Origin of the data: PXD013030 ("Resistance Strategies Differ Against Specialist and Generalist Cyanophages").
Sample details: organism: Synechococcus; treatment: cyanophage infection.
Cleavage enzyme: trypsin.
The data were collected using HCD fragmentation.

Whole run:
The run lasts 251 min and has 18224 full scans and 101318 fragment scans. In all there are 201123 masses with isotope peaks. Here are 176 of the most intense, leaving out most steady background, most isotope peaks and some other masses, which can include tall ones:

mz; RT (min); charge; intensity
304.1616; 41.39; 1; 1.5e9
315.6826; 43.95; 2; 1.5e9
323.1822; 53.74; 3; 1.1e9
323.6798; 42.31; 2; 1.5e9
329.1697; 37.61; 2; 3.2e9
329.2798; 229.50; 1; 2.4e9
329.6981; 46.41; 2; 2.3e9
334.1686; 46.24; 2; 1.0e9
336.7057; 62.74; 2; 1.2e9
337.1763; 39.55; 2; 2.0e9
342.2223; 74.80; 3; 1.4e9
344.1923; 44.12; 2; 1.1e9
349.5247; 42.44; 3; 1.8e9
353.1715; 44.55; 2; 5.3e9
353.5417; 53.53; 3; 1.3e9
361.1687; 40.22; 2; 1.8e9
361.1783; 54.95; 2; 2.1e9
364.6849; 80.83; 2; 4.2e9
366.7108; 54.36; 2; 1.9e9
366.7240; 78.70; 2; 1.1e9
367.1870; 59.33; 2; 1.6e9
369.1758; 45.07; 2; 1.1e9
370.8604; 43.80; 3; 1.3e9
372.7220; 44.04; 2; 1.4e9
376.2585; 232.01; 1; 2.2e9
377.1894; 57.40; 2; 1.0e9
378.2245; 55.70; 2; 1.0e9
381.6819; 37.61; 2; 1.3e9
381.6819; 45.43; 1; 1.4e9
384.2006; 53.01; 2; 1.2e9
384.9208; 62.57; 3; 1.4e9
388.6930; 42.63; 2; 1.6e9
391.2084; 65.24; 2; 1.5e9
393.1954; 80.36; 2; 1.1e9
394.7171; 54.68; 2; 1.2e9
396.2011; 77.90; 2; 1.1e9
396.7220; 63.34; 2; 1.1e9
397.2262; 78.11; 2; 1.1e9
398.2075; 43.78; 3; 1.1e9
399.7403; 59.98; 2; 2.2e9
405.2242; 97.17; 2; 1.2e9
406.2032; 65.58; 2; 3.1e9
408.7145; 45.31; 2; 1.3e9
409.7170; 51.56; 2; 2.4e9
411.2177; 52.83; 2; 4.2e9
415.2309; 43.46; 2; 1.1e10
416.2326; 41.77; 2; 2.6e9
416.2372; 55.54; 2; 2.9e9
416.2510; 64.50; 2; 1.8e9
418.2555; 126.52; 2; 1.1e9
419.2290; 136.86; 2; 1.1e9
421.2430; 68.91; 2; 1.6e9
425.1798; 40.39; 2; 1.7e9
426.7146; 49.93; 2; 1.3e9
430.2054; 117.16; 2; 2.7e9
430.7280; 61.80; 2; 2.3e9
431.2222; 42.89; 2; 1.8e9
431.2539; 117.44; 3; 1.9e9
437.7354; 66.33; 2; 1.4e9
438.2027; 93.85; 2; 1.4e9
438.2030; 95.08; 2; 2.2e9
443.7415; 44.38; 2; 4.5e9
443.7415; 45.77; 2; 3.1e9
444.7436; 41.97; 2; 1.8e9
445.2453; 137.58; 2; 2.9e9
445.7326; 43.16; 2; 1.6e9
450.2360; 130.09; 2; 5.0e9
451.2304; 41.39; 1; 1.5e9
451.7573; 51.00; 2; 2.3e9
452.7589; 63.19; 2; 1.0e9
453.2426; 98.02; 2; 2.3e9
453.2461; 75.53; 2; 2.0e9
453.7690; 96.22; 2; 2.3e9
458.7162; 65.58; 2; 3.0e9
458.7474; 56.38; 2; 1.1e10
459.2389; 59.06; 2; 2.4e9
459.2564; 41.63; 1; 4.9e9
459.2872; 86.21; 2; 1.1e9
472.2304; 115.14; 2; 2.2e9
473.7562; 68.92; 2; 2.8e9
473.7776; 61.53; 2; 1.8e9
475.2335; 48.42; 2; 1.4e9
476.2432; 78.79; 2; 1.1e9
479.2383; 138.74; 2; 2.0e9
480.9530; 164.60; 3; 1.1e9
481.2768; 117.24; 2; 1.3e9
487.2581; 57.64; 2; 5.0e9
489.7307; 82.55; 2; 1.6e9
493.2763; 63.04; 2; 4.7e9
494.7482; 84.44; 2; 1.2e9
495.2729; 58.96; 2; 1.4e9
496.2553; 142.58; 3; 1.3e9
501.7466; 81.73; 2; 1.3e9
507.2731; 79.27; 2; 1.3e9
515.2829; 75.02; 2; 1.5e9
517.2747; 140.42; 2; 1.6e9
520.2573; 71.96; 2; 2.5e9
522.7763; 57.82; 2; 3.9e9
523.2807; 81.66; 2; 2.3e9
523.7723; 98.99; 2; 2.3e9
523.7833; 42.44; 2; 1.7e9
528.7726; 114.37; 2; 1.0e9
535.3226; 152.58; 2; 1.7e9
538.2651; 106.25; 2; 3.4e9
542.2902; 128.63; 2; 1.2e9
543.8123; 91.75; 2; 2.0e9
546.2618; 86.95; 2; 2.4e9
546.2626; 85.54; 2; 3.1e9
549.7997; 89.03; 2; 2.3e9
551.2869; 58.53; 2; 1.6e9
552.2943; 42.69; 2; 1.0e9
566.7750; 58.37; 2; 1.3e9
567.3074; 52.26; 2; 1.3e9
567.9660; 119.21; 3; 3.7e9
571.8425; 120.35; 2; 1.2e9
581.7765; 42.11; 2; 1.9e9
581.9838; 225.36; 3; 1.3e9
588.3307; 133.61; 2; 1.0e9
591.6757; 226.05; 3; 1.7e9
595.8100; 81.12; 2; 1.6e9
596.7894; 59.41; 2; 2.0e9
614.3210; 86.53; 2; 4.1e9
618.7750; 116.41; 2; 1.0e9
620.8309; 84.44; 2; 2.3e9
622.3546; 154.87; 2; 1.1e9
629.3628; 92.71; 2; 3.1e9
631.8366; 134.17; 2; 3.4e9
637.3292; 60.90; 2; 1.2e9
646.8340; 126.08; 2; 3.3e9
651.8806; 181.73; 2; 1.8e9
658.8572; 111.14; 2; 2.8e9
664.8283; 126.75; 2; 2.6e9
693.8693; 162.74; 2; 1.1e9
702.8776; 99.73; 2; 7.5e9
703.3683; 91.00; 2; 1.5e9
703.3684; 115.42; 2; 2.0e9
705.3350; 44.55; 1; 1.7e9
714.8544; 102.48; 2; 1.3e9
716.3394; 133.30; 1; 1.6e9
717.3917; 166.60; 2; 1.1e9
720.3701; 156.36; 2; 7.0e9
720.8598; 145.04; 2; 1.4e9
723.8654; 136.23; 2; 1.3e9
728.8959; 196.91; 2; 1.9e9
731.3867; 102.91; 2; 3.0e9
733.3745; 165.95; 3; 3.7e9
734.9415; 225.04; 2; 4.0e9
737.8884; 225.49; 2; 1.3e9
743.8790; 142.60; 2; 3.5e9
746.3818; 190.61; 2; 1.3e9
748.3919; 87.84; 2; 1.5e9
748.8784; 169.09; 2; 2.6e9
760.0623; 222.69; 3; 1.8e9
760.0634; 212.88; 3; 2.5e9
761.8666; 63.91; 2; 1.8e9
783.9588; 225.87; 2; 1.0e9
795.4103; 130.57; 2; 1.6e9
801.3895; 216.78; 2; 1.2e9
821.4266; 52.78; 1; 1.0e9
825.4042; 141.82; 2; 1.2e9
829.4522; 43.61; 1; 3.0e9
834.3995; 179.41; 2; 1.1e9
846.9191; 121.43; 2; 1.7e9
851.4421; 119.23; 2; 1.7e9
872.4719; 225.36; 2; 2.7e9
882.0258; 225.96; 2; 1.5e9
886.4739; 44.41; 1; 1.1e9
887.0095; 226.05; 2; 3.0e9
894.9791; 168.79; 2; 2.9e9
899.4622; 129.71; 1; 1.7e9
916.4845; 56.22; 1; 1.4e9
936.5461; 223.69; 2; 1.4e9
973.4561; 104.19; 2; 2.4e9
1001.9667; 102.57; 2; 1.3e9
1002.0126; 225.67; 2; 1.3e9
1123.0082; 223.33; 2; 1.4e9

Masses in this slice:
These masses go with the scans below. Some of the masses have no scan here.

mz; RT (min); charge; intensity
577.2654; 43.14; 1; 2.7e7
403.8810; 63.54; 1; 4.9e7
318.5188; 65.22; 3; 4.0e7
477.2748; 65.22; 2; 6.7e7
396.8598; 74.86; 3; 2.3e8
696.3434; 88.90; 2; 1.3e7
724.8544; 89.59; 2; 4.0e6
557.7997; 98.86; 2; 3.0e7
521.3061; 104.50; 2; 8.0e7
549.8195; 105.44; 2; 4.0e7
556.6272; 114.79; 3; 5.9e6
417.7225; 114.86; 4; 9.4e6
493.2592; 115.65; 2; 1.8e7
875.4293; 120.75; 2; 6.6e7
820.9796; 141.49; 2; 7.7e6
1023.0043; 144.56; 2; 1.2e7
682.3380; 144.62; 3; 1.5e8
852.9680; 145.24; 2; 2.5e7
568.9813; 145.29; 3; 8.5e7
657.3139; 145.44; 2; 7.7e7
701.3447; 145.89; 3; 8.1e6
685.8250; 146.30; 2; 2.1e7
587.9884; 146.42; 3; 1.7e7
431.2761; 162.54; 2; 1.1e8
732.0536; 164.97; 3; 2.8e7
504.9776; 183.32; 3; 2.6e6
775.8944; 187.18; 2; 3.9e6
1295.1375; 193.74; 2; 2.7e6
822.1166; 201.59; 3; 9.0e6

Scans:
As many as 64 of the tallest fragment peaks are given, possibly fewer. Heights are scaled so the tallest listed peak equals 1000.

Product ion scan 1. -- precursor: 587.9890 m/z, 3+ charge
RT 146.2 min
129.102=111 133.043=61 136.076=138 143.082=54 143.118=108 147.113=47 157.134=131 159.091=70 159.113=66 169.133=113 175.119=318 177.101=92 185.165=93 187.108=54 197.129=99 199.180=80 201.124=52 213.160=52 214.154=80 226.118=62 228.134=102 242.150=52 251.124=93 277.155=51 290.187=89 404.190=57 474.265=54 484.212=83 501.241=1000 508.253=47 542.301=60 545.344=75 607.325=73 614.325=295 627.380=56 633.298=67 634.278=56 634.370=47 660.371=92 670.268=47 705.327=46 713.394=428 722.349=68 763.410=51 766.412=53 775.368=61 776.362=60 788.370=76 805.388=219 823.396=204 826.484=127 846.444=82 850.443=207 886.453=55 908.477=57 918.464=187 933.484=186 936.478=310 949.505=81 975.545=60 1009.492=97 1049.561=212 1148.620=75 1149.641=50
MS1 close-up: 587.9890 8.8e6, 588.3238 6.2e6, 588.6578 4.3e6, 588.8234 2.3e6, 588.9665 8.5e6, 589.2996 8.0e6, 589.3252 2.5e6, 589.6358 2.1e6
Putative peptide: [+57.0215]-LAEHVDTLIVIPNDR (55%); alternatively LAEH[+57.0215]VDTLIVIPNDR (10%)
The fragments leave the site open.
Labelled peaks (first sequence): 143.118: a1, 175.119: y1, 185.165: int IV-CO, 213.160: int IV, 214.154: a2, 242.150: b2, 251.124: y4^2, 404.190: y3, 484.212: y4-NH3, 501.241: y4, 508.253: b4, 607.325: b5, 614.325: y5, 713.394: y6, 722.349: b6, 805.388: b7-H2O, 823.396: b7, 826.484: y7, 918.464: b8-H2O, 936.478: b8, 1049.561: b9

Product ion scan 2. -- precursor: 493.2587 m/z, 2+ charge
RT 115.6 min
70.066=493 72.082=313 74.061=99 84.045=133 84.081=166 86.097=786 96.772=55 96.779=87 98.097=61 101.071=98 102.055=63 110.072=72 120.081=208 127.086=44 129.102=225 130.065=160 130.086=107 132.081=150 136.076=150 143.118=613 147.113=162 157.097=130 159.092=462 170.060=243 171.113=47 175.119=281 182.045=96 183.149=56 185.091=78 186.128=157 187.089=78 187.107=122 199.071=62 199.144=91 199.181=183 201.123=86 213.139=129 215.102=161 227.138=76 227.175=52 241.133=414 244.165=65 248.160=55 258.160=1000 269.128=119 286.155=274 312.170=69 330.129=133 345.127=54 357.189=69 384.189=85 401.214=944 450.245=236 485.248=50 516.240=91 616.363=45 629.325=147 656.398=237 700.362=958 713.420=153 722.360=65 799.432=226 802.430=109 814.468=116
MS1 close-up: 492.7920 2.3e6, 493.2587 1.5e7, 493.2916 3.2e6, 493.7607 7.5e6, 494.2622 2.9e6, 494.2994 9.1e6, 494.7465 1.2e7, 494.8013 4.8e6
Putative peptide: WVALDPER (99%)
Labelled peaks: 70.066: imm. P, 72.082: imm. V, 84.045: imm. E-H2O, 86.097: imm. L/I, 102.055: imm. E, 143.118: int VA-CO, 159.092: imm. W, 171.113: int VA, 175.119: y1, 258.160: a2, 286.155: b2, 357.189: b3, 384.189: y3-NH3, 401.214: y3, 516.240: y4, 629.325: y5, 700.362: y6, 799.432: y7

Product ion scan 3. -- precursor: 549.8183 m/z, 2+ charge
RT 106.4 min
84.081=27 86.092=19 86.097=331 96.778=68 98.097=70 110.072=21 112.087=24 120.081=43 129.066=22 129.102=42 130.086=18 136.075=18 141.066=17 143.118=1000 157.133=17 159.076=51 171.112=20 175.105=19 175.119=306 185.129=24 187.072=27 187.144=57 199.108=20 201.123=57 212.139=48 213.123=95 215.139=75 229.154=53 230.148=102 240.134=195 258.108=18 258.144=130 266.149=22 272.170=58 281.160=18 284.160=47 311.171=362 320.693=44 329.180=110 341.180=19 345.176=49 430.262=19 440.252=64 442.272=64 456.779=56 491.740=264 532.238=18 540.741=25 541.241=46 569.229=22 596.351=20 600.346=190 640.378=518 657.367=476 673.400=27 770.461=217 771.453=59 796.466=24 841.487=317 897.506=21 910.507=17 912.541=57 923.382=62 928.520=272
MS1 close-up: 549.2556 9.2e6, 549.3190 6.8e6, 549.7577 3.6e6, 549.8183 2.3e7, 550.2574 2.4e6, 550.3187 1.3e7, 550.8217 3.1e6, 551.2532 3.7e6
Putative peptide: [+57.0215]-ISALGPGGLTR (45%); alternatively [+57.0215]-LSALGPGGLTR (45%)
Leucine and isoleucine cannot be told apart here.
Labelled peaks (first sequence): 86.097: imm. L/I, 112.087: imm. R-NH3, 141.066: int SA-H2O, 143.118: a1, 157.133: int AL-CO, 159.076: int SA, 171.112: b1, 175.119: y1, 185.129: int AL, 187.144: int LT-CO, 215.139: int LT, 230.148: a2, 240.134: b2-H2O, 258.144: b2, 311.171: b3-H2O, 329.180: b3, 600.346: y6, 657.367: y7, 841.487: y9, 910.507: y10-H2O, 928.520: y10

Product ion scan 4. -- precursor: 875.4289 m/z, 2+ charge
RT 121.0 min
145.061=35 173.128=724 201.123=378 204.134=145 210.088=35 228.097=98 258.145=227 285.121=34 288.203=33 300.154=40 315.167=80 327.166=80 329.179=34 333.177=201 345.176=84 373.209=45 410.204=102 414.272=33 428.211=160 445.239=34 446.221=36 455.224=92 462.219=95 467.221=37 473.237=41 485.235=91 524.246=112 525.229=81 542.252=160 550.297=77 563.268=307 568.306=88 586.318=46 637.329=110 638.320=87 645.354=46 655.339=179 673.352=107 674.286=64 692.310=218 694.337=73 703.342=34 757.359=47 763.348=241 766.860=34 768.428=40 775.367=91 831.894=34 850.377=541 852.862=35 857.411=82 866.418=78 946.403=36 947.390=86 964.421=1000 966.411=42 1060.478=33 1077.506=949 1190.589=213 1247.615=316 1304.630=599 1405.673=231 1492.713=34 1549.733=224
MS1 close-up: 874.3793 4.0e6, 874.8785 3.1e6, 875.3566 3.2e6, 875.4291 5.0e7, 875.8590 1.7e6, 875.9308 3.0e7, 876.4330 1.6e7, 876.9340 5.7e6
Putative peptide: no peptide assigned

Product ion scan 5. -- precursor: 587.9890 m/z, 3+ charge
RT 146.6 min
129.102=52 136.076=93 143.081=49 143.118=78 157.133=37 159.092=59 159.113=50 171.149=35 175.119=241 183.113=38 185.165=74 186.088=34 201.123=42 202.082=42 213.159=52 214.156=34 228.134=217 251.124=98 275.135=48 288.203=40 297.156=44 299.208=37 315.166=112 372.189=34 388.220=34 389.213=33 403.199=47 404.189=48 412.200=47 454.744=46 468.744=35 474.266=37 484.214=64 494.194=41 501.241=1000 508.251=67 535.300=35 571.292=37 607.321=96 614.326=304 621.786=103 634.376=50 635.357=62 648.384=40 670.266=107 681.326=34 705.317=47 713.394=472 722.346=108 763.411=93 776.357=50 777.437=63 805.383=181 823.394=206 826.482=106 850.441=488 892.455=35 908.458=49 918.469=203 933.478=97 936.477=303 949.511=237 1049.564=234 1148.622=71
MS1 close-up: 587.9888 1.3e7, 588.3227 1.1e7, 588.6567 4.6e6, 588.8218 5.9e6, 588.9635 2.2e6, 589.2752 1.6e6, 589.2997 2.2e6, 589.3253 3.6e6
Putative peptide: [+57.0215]-LAEHVDTLIVIPNDR (35%); alternatively LAEH[+57.0215]VDTLIVIPNDR (30%); alternatively LAE[+57.0215]HVDTLIVIPNDR (5%)
The fragments leave the site open.
Labelled peaks (first sequence): 143.118: a1, 175.119: y1, 185.165: int IV-CO, 213.159: int IV, 214.156: a2, 251.124: y4^2, 403.199: b7-H2O^2, 404.189: y3, 412.200: b7^2, 468.744: b8^2, 484.214: y4-NH3, 501.241: y4, 508.251: b4, 607.321: b5, 614.326: y5, 713.394: y6, 722.346: b6, 805.383: b7-H2O, 823.394: b7, 826.482: y7, 918.469: b8-H2O, 936.477: b8, 1049.564: b9, 1148.622: b10

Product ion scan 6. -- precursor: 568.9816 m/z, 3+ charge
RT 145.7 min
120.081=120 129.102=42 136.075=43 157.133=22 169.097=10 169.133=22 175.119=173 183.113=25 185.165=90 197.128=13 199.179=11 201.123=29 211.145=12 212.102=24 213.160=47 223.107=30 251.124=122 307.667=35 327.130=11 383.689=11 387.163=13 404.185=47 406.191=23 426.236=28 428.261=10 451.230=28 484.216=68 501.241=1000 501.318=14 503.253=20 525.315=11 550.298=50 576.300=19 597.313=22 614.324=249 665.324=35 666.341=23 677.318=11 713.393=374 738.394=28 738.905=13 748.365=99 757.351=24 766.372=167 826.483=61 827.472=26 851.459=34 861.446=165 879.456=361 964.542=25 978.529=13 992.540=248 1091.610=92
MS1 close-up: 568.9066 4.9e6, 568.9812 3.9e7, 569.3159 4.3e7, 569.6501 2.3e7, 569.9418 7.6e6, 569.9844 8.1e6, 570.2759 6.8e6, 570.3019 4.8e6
Putative peptide: LAEHVDTLIVIPNDR (99%)
Labelled peaks: 157.133: a2, 175.119: y1, 185.165: int IV-CO, 211.145: int IP, 212.102: int PN, 213.160: int IV, 251.124: y4^2, 307.667: y5^2, 327.130: int PND, 383.689: b7^2, 387.163: y3-NH3, 404.185: y3, 451.230: b4, 484.216: y4-NH3, 501.241: y4, 550.298: b5, 614.324: y5, 665.324: b6, 713.393: y6, 748.365: b7-H2O, 766.372: b7, 826.483: y7, 851.459: a8, 861.446: b8-H2O, 879.456: b8, 964.542: a9, 992.540: b9, 1091.610: b10

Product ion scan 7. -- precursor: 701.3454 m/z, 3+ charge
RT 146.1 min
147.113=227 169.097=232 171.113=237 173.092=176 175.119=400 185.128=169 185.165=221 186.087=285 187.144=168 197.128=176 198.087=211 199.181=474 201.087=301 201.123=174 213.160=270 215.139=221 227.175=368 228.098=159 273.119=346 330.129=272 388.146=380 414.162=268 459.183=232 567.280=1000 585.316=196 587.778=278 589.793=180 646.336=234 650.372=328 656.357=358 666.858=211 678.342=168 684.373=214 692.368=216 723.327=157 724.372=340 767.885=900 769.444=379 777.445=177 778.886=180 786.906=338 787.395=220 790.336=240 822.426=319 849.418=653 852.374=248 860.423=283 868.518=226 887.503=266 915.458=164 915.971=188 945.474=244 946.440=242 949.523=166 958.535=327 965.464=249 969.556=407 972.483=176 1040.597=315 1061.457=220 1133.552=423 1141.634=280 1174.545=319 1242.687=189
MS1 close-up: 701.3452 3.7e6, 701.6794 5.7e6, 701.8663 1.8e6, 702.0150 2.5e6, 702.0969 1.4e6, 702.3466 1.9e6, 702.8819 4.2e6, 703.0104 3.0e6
Putative peptide: [+57.0215]-TNDAAGDGTTTATVLAHAMVK (85%)
Labelled peaks: 147.113: y1, 273.119: b2, 388.146: b3, 459.183: b4, 585.316: y5, 656.357: y6, 692.368: y14-NH3^2, 769.444: y7, 786.906: y16^2, 822.426: y17^2, 868.518: y8, 915.458: y19^2, 969.556: y9, 972.483: y20^2, 1040.597: y10, 1141.634: y11, 1242.687: y12

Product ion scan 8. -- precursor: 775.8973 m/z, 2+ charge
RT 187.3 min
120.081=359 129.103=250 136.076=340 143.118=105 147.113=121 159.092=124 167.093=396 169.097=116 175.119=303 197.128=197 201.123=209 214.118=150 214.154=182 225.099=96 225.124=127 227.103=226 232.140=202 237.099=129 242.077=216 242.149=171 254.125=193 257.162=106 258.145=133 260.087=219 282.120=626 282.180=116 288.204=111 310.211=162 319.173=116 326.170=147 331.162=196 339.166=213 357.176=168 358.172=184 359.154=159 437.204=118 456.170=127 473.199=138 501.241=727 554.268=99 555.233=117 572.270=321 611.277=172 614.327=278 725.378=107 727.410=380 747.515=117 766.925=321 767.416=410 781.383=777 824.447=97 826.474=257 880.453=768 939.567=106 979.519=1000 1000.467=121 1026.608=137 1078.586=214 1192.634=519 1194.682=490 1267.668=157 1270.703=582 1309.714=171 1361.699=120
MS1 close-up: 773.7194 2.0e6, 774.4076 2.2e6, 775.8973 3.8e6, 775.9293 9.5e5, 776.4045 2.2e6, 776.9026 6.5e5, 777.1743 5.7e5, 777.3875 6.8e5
Putative peptide: none found

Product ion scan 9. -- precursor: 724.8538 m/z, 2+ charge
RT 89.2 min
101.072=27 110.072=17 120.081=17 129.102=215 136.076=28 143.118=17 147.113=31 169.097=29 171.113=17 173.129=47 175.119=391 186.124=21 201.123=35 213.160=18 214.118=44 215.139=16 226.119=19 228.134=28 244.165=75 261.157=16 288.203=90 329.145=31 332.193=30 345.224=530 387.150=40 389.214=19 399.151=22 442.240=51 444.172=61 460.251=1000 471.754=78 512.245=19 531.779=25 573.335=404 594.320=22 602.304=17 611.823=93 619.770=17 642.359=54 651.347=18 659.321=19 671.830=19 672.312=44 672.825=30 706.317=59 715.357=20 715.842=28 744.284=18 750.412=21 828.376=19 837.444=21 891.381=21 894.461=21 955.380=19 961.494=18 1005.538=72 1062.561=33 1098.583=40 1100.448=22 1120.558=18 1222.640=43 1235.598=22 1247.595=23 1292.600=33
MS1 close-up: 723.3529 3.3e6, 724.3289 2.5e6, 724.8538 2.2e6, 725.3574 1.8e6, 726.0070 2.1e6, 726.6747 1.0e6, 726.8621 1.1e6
Putative peptide: [+57.0215]-VGDDPASGVYVANK (70%)
Labelled peaks: 129.102: a1, 136.076: imm. Y, 147.113: y1, 186.124: a2, 214.118: b2, 261.157: y2, 329.145: b3, 332.193: y3, 444.172: b4, 594.320: y5, 715.842: parent-H2O^2, 750.412: y7, 837.444: y8, 1005.538: y10, 1120.558: y11, 1235.598: y12, 1292.600: y13

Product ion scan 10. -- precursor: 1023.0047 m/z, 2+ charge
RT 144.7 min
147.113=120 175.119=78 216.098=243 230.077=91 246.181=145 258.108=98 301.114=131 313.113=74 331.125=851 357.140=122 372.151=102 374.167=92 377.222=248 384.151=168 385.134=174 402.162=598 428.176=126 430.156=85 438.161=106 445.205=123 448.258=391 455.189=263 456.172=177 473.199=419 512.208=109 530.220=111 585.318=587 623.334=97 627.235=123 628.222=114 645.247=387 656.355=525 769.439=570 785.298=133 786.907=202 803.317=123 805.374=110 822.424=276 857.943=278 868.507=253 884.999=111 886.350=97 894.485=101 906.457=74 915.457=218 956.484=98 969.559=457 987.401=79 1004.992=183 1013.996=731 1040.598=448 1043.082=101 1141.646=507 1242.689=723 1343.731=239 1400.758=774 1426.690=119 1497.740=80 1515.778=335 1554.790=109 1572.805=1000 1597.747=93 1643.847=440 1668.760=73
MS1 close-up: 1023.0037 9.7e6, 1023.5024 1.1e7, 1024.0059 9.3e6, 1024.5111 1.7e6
Against scan 7, the neutral mass is about 57.02 Da lighter. The peaks in common include that scan's y8, y9, y10, y11, y12, y16^2, y17^2 and y19^2. Shifted by that mass: that scan's b2 to 216.098, b3 to 331.125, b4 to 402.162.
Putative peptide: TNDAAGDGTTTATVLAHAMVK (99%)
Labelled peaks: 147.113: y1, 216.098: b2, 230.077: int ND, 246.181: y2, 258.108: int DAA, 301.114: int NDA, 313.113: b3-H2O, 331.125: b3, 372.151: int NDAA, 374.167: a4, 377.222: y3, 384.151: b4-H2O, 385.134: b4-NH3, 402.162: b4, 445.205: a5, 448.258: y4, 455.189: b5-H2O, 456.172: b5-NH3, 473.199: b5, 512.208: b6-H2O, 530.220: b6, 585.318: y5, 627.235: b7-H2O, 628.222: b7-NH3, 645.247: b7, 656.355: y6, 769.439: y7, 785.298: b9-H2O, 786.907: y16^2, 803.317: b9, 822.424: y17^2, 857.943: y18^2, 868.507: y8, 886.350: b10-H2O, 906.457: y19-H2O^2, 915.457: y19^2, 969.559: y9, 987.401: b11-H2O, 1013.996: parent-H2O^2, 1040.598: y10, 1141.646: y11, 1242.689: y12, 1343.731: y13, 1400.758: y14, 1515.778: y15, 1554.790: y16-H2O, 1572.805: y16, 1597.747: b17, 1643.847: y17

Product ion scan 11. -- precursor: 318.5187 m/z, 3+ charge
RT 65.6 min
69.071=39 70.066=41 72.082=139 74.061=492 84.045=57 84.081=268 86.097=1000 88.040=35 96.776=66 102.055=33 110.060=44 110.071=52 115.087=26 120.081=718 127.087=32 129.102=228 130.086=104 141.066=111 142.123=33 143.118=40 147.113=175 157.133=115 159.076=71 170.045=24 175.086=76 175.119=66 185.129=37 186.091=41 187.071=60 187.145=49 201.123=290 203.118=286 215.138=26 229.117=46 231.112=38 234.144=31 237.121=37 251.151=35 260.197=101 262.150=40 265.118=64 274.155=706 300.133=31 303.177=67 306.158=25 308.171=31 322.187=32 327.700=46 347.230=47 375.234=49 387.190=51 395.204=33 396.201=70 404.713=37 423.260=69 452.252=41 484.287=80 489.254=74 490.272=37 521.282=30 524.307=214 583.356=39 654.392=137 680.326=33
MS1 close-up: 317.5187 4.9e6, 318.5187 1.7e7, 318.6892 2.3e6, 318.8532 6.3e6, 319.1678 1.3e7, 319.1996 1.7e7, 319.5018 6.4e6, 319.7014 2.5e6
Putative peptide: ADIAVHSLK (99%)
Labelled peaks: 72.082: imm. V, 74.061: y1^2, 84.081: imm. K-NH3, 86.097: imm. L/I, 88.040: imm. D, 110.071: imm. H, 129.102: y1-H2O, 130.086: y1-NH3, 147.113: y1, 159.076: a2, 187.071: b2, 260.197: y2, 308.171: int AVH, 327.700: y6^2, 347.230: y3, 375.234: y7-H2O^2, 395.204: int AVHS, 452.252: b5-H2O, 484.287: y4, 583.356: y5, 654.392: y6

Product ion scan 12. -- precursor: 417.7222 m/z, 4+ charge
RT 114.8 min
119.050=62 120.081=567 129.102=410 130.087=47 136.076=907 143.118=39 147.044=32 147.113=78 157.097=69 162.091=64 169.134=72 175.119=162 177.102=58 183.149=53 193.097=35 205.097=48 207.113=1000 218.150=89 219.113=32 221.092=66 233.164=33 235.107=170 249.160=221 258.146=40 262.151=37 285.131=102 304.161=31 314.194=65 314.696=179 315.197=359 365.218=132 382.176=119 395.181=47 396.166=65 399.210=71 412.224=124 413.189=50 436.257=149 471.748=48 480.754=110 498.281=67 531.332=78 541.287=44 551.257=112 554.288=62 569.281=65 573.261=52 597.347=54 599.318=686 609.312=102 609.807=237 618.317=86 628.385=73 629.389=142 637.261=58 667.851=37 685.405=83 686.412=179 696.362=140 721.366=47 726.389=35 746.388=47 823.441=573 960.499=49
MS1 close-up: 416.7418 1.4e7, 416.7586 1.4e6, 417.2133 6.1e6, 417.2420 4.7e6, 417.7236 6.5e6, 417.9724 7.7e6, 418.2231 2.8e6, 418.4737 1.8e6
Putative peptide: LYGVQFHPEVVHSVG (90%)
Labelled peaks: 120.081: imm. F, 136.076: imm. Y, 157.097: y2-H2O, 249.160: a2, 412.224: y8^2, 471.748: b8^2, 480.754: y9^2, 554.288: y10^2, 597.347: y6, 609.312: y11-H2O^2, 609.807: y11-NH3^2, 618.317: y11^2, 667.851: y12^2, 696.362: y13^2, 726.389: y7, 823.441: y8, 960.499: y9

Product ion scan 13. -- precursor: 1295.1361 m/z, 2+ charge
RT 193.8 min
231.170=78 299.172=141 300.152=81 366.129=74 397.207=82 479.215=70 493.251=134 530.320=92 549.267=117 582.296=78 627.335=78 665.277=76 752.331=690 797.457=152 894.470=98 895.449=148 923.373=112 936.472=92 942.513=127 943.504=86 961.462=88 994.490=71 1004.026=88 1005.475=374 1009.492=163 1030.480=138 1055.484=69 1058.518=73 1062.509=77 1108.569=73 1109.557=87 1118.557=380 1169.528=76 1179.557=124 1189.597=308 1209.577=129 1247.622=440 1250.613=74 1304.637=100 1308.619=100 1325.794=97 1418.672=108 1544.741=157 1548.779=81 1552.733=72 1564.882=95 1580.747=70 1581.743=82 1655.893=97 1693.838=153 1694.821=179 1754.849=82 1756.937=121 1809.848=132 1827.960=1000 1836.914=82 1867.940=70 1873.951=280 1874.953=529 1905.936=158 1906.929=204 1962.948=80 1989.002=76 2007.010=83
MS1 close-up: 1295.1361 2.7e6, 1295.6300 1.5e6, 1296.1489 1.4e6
Putative peptide: no peptide assigned

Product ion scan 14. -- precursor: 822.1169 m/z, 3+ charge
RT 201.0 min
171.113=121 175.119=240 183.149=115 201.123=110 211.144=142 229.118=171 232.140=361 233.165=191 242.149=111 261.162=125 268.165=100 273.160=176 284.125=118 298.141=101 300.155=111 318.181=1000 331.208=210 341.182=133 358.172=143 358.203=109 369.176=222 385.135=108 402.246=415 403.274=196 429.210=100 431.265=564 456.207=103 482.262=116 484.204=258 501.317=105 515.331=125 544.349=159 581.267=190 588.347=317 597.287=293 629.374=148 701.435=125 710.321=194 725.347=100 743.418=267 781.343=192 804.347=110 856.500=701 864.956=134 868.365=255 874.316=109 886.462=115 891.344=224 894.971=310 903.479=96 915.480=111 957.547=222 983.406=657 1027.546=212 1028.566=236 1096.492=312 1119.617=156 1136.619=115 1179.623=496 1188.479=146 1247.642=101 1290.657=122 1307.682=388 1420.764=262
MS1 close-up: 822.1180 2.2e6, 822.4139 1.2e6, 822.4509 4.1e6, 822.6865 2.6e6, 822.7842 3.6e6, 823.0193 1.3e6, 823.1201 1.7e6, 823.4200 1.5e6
Putative peptide: no reliable match

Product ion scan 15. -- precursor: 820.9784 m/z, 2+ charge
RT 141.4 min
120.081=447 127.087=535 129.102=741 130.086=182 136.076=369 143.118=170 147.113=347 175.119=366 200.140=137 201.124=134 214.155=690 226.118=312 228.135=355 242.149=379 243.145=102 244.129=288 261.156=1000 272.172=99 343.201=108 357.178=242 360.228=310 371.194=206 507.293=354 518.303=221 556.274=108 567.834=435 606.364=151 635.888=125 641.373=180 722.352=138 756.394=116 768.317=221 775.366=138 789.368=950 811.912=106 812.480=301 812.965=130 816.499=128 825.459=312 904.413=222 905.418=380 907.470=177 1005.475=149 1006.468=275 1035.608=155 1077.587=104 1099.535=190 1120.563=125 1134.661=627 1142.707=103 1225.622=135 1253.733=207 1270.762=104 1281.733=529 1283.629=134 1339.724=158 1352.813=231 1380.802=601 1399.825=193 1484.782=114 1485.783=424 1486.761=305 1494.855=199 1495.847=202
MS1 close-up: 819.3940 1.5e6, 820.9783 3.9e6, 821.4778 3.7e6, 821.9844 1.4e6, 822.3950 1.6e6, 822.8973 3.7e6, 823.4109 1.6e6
Putative peptide: [+57.0215]-ALEQGLRPIVFVNK (65%)
Labelled peaks: 120.081: imm. F, 129.102: y1-H2O, 130.086: y1-NH3, 147.113: y1, 214.155: a2, 242.149: b2, 243.145: y2-H2O, 244.129: y2-NH3, 261.156: y2, 343.201: a3, 360.228: y3, 371.194: b3, 507.293: y4, 518.303: b9^2, 556.274: b5, 567.834: b10^2, 606.364: y5, 635.888: y11^2, 641.373: b11^2, 816.499: y7, 825.459: b7, 1035.608: b9, 1134.661: b10, 1142.707: y10, 1253.733: y11-NH3, 1270.762: y11, 1281.733: b11, 1352.813: a12, 1380.802: b12, 1494.855: b13, 1495.847: b13 isotope

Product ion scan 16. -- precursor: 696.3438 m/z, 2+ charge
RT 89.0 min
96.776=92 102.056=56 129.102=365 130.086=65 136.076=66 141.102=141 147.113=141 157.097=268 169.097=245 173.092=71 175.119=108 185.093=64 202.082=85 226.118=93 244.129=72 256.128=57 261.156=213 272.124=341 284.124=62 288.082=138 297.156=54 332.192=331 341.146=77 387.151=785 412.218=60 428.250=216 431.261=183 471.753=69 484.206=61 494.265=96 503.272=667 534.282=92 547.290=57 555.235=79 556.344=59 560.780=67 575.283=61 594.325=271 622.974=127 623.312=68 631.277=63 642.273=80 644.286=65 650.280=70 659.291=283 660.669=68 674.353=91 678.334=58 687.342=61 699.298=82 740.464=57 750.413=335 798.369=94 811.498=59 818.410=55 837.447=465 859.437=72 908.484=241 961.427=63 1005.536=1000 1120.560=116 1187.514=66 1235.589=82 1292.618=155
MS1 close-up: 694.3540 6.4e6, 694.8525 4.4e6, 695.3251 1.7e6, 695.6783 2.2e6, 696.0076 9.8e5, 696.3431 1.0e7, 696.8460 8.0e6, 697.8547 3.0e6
Putative peptide: VGDDPASGVYVANK (99%)
Labelled peaks: 129.102: a2, 130.086: y1-NH3, 136.076: imm. Y, 141.102: int PA-CO, 147.113: y1, 157.097: b2, 169.097: int PA, 244.129: a3, 256.128: int PAS, 261.156: y2, 272.124: b3, 284.124: int DPA, 288.082: int GDD, 332.192: y3, 387.151: b4, 412.218: int PASGV, 431.261: y4, 484.206: b5, 494.265: y10-H2O^2, 503.272: y10^2, 555.235: b6, 560.780: y11^2, 575.283: int PASGVY, 594.325: y5, 642.273: b7, 687.342: parent-H2O^2, 699.298: b8, 750.413: y7, 798.369: b9, 837.447: y8, 908.484: y9, 961.427: b10, 1005.536: y10, 1120.560: y11, 1235.589: y12, 1292.618: y13

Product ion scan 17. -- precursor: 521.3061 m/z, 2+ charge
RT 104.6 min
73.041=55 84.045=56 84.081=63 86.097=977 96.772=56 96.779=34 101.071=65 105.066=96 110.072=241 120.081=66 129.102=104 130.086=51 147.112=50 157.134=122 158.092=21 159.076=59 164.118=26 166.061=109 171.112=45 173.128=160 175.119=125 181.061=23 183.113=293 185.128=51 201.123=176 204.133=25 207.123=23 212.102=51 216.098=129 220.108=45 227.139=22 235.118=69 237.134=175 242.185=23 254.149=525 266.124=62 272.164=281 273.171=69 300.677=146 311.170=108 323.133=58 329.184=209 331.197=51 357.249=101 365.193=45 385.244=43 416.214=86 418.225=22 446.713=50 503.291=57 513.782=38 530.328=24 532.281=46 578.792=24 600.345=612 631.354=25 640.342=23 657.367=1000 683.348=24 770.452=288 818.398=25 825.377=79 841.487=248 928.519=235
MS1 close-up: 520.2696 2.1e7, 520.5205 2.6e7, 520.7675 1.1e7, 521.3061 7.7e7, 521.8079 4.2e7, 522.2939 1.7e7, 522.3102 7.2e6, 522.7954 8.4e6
Putative peptide: ISALGPGGLTR (50%); alternatively LSALGPGGLTR (50%)
Leucine and isoleucine cannot be told apart here.
Labelled peaks (first sequence): 86.097: imm. L/I, 157.134: int AL-CO, 158.092: y1-NH3, 159.076: int SA, 171.112: int LG, 173.128: a2, 175.119: y1, 183.113: b2-H2O, 185.128: int AL, 201.123: b2, 212.102: int GPG, 254.149: b3-H2O, 300.677: y6^2, 329.184: y7^2, 357.249: a4, 385.244: b4, 503.291: y5, 600.345: y6, 640.342: y7-NH3, 657.367: y7, 770.452: y8, 841.487: y9, 928.519: y10

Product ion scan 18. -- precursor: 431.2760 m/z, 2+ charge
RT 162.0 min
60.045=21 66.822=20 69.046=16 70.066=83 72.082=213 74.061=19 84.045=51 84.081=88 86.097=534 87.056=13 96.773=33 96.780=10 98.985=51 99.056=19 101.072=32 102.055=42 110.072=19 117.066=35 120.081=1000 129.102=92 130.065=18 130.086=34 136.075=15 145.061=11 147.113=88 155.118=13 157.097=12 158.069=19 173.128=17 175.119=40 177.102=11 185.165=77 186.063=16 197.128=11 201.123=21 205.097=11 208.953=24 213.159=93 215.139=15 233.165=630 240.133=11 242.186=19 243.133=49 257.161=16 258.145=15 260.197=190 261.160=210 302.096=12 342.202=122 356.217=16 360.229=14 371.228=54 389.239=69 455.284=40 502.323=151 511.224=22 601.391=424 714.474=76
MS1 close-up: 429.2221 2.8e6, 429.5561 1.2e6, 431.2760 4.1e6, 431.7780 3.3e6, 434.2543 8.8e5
Putative peptide: unassigned

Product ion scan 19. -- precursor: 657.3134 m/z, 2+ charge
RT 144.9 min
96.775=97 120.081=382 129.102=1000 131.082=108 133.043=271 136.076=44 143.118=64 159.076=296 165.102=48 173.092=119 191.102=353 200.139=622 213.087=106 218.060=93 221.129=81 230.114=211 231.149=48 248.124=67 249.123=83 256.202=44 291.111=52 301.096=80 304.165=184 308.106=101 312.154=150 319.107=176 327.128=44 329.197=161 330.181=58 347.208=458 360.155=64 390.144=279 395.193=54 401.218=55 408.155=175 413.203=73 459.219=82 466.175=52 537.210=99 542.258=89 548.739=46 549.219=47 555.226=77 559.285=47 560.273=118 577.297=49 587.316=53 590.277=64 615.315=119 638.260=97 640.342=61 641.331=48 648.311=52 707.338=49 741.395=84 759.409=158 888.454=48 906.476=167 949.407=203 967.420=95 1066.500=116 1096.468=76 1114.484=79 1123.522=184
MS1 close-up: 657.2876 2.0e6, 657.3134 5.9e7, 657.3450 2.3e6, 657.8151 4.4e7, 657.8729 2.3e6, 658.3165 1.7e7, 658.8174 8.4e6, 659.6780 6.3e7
Putative peptide: AKFPDVTFC[+57.0215]GTA (99%)
Labelled peaks: 120.081: imm. F, 131.082: int GT-CO, 133.043: imm. C(cam), 159.076: int GT, 173.092: y2-H2O, 191.102: y2, 200.139: b2, 213.087: int PD, 218.060: int C[+57.0215]G, 221.129: int TF-CO, 230.114: y3-H2O, 248.124: y3, 249.123: int TF, 301.096: int C[+57.0215]GT-H2O, 308.106: int FC[+57.0215], 312.154: int PDV, 319.107: int C[+57.0215]GT, 329.197: b3-H2O, 330.181: b3-NH3, 347.208: b3, 360.155: int FPD, 390.144: y4-H2O, 408.155: y4, 413.203: int PDVT, 466.175: int TFC[+57.0215]G, 537.210: y5-H2O, 542.258: b5-NH3, 555.226: y5, 559.285: b5, 560.273: int PDVTF, 638.260: y6-H2O, 640.342: b6-H2O, 641.331: b6-NH3, 648.311: parent-H2O^2, 741.395: b7-H2O, 759.409: b7, 888.454: b8-H2O, 906.476: b8, 949.407: y9-H2O, 967.420: y9, 1066.500: b9, 1096.468: y10-H2O, 1114.484: y10, 1123.522: b10

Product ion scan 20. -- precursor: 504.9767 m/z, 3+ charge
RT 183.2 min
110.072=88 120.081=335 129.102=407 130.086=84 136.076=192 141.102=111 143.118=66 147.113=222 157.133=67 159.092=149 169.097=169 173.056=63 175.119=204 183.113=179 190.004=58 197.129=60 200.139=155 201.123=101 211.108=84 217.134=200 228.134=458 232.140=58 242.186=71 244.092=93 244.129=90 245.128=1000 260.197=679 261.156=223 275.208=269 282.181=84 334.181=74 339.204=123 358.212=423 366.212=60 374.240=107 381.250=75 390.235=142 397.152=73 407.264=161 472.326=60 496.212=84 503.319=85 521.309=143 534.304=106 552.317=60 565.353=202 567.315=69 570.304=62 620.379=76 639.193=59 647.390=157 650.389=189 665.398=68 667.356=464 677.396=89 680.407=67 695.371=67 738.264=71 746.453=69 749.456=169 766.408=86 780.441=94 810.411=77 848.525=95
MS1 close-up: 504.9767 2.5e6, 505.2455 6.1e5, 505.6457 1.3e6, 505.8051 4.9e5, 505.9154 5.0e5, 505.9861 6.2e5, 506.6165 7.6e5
Putative peptide: unknown

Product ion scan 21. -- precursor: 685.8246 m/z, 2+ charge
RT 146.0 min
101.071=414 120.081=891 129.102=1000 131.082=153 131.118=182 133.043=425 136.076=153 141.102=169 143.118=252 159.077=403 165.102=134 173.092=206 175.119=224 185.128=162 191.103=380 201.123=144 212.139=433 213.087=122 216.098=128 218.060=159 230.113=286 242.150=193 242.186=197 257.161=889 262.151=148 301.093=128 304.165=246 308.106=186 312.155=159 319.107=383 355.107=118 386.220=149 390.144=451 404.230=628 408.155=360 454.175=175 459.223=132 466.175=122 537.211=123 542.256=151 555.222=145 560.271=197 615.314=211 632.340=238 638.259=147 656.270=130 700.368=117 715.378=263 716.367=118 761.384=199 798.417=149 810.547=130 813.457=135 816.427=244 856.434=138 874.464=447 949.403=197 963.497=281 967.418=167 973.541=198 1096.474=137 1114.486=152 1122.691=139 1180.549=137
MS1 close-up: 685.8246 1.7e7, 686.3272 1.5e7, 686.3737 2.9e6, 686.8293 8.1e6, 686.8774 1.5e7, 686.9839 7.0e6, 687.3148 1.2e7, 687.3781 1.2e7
Relative to scan 19, the neutral mass is about 57.02 Da heavier. Shared peaks include scan 19's y2, y4, y5, y9 and y10. Shifted by that mass: that scan's b2 to 257.161, b3 to 404.230, b7 to 816.427, b8 to 963.497, b10 to 1180.549.
Putative peptide: [+57.0215]-AKFPDVTFC[+57.0215]GTA (50%); alternatively AK[+57.0215]FPDVTFC[+57.0215]GTA (20%)
The fragments leave the site open.
Labelled peaks (first sequence): 101.071: a1, 120.081: imm. F, 131.082: int GT-CO, 133.043: imm. C(cam), 159.077: int GT, 173.092: y2-H2O, 191.103: y2, 201.123: int VT, 213.087: int PD, 218.060: int C[+57.0215]G, 230.113: y3-H2O, 257.161: b2, 308.106: int FC[+57.0215], 312.155: int PDV, 319.107: int C[+57.0215]GT, 386.220: b3-H2O, 390.144: y4-H2O, 404.230: b3, 408.155: y4, 459.223: int FPDV, 466.175: int TFC[+57.0215]G, 537.211: y5-H2O, 555.222: y5, 560.271: int PDVTF, 638.259: y6-H2O, 656.270: y6, 715.378: b6, 798.417: b7-H2O, 816.427: b7, 949.403: y9-H2O, 963.497: b8, 967.418: y9, 1096.474: y10-H2O, 1114.486: y10, 1180.549: b10

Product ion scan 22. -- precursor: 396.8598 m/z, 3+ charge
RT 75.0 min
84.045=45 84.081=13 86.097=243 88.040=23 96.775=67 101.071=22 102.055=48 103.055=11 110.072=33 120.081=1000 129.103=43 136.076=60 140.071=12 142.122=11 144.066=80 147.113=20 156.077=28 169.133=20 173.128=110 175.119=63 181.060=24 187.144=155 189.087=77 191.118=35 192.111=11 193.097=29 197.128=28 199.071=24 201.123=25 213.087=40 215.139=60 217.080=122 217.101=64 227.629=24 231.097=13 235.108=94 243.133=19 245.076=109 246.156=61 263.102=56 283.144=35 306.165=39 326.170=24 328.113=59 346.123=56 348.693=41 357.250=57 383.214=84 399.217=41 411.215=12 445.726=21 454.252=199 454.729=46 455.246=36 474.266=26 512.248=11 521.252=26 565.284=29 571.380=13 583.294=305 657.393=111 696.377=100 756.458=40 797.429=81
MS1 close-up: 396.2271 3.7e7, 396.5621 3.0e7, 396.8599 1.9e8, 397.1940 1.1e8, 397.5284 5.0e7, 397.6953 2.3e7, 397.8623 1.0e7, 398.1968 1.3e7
Putative peptide: no peptide assigned

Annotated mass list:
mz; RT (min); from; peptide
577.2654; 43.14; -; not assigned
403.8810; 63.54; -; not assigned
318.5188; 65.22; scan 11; ADIAVHSLK
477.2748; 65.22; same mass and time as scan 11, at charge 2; ADIAVHSLK
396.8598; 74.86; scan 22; not assigned
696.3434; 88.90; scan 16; VGDDPASGVYVANK
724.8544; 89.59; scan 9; [+57.0215]-VGDDPASGVYVANK (uncertain)
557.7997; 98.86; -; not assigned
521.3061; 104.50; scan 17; ISALGPGGLTR (I or L uncertain)
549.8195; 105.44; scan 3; [+57.0215]-ISALGPGGLTR (I or L uncertain)
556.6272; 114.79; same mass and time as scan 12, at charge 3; LYGVQFHPEVVHSVG
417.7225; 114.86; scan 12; LYGVQFHPEVVHSVG
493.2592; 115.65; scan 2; WVALDPER
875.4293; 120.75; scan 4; not assigned
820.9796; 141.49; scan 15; [+57.0215]-ALEQGLRPIVFVNK (uncertain)
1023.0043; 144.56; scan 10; TNDAAGDGTTTATVLAHAMVK
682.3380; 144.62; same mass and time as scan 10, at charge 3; TNDAAGDGTTTATVLAHAMVK
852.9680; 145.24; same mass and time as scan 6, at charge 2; LAEHVDTLIVIPNDR
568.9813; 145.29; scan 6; LAEHVDTLIVIPNDR
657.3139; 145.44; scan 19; AKFPDVTFC[+57.0215]GTA
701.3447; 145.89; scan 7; [+57.0215]-TNDAAGDGTTTATVLAHAMVK
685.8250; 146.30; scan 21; [+57.0215]-AKFPDVTFC[+57.0215]GTA (uncertain)
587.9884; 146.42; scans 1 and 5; [+57.0215]-LAEHVDTLIVIPNDR (uncertain)
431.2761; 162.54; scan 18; not assigned
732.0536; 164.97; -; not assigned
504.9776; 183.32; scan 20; not assigned
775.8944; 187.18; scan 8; not assigned
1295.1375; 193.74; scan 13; not assigned
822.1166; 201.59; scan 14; not assigned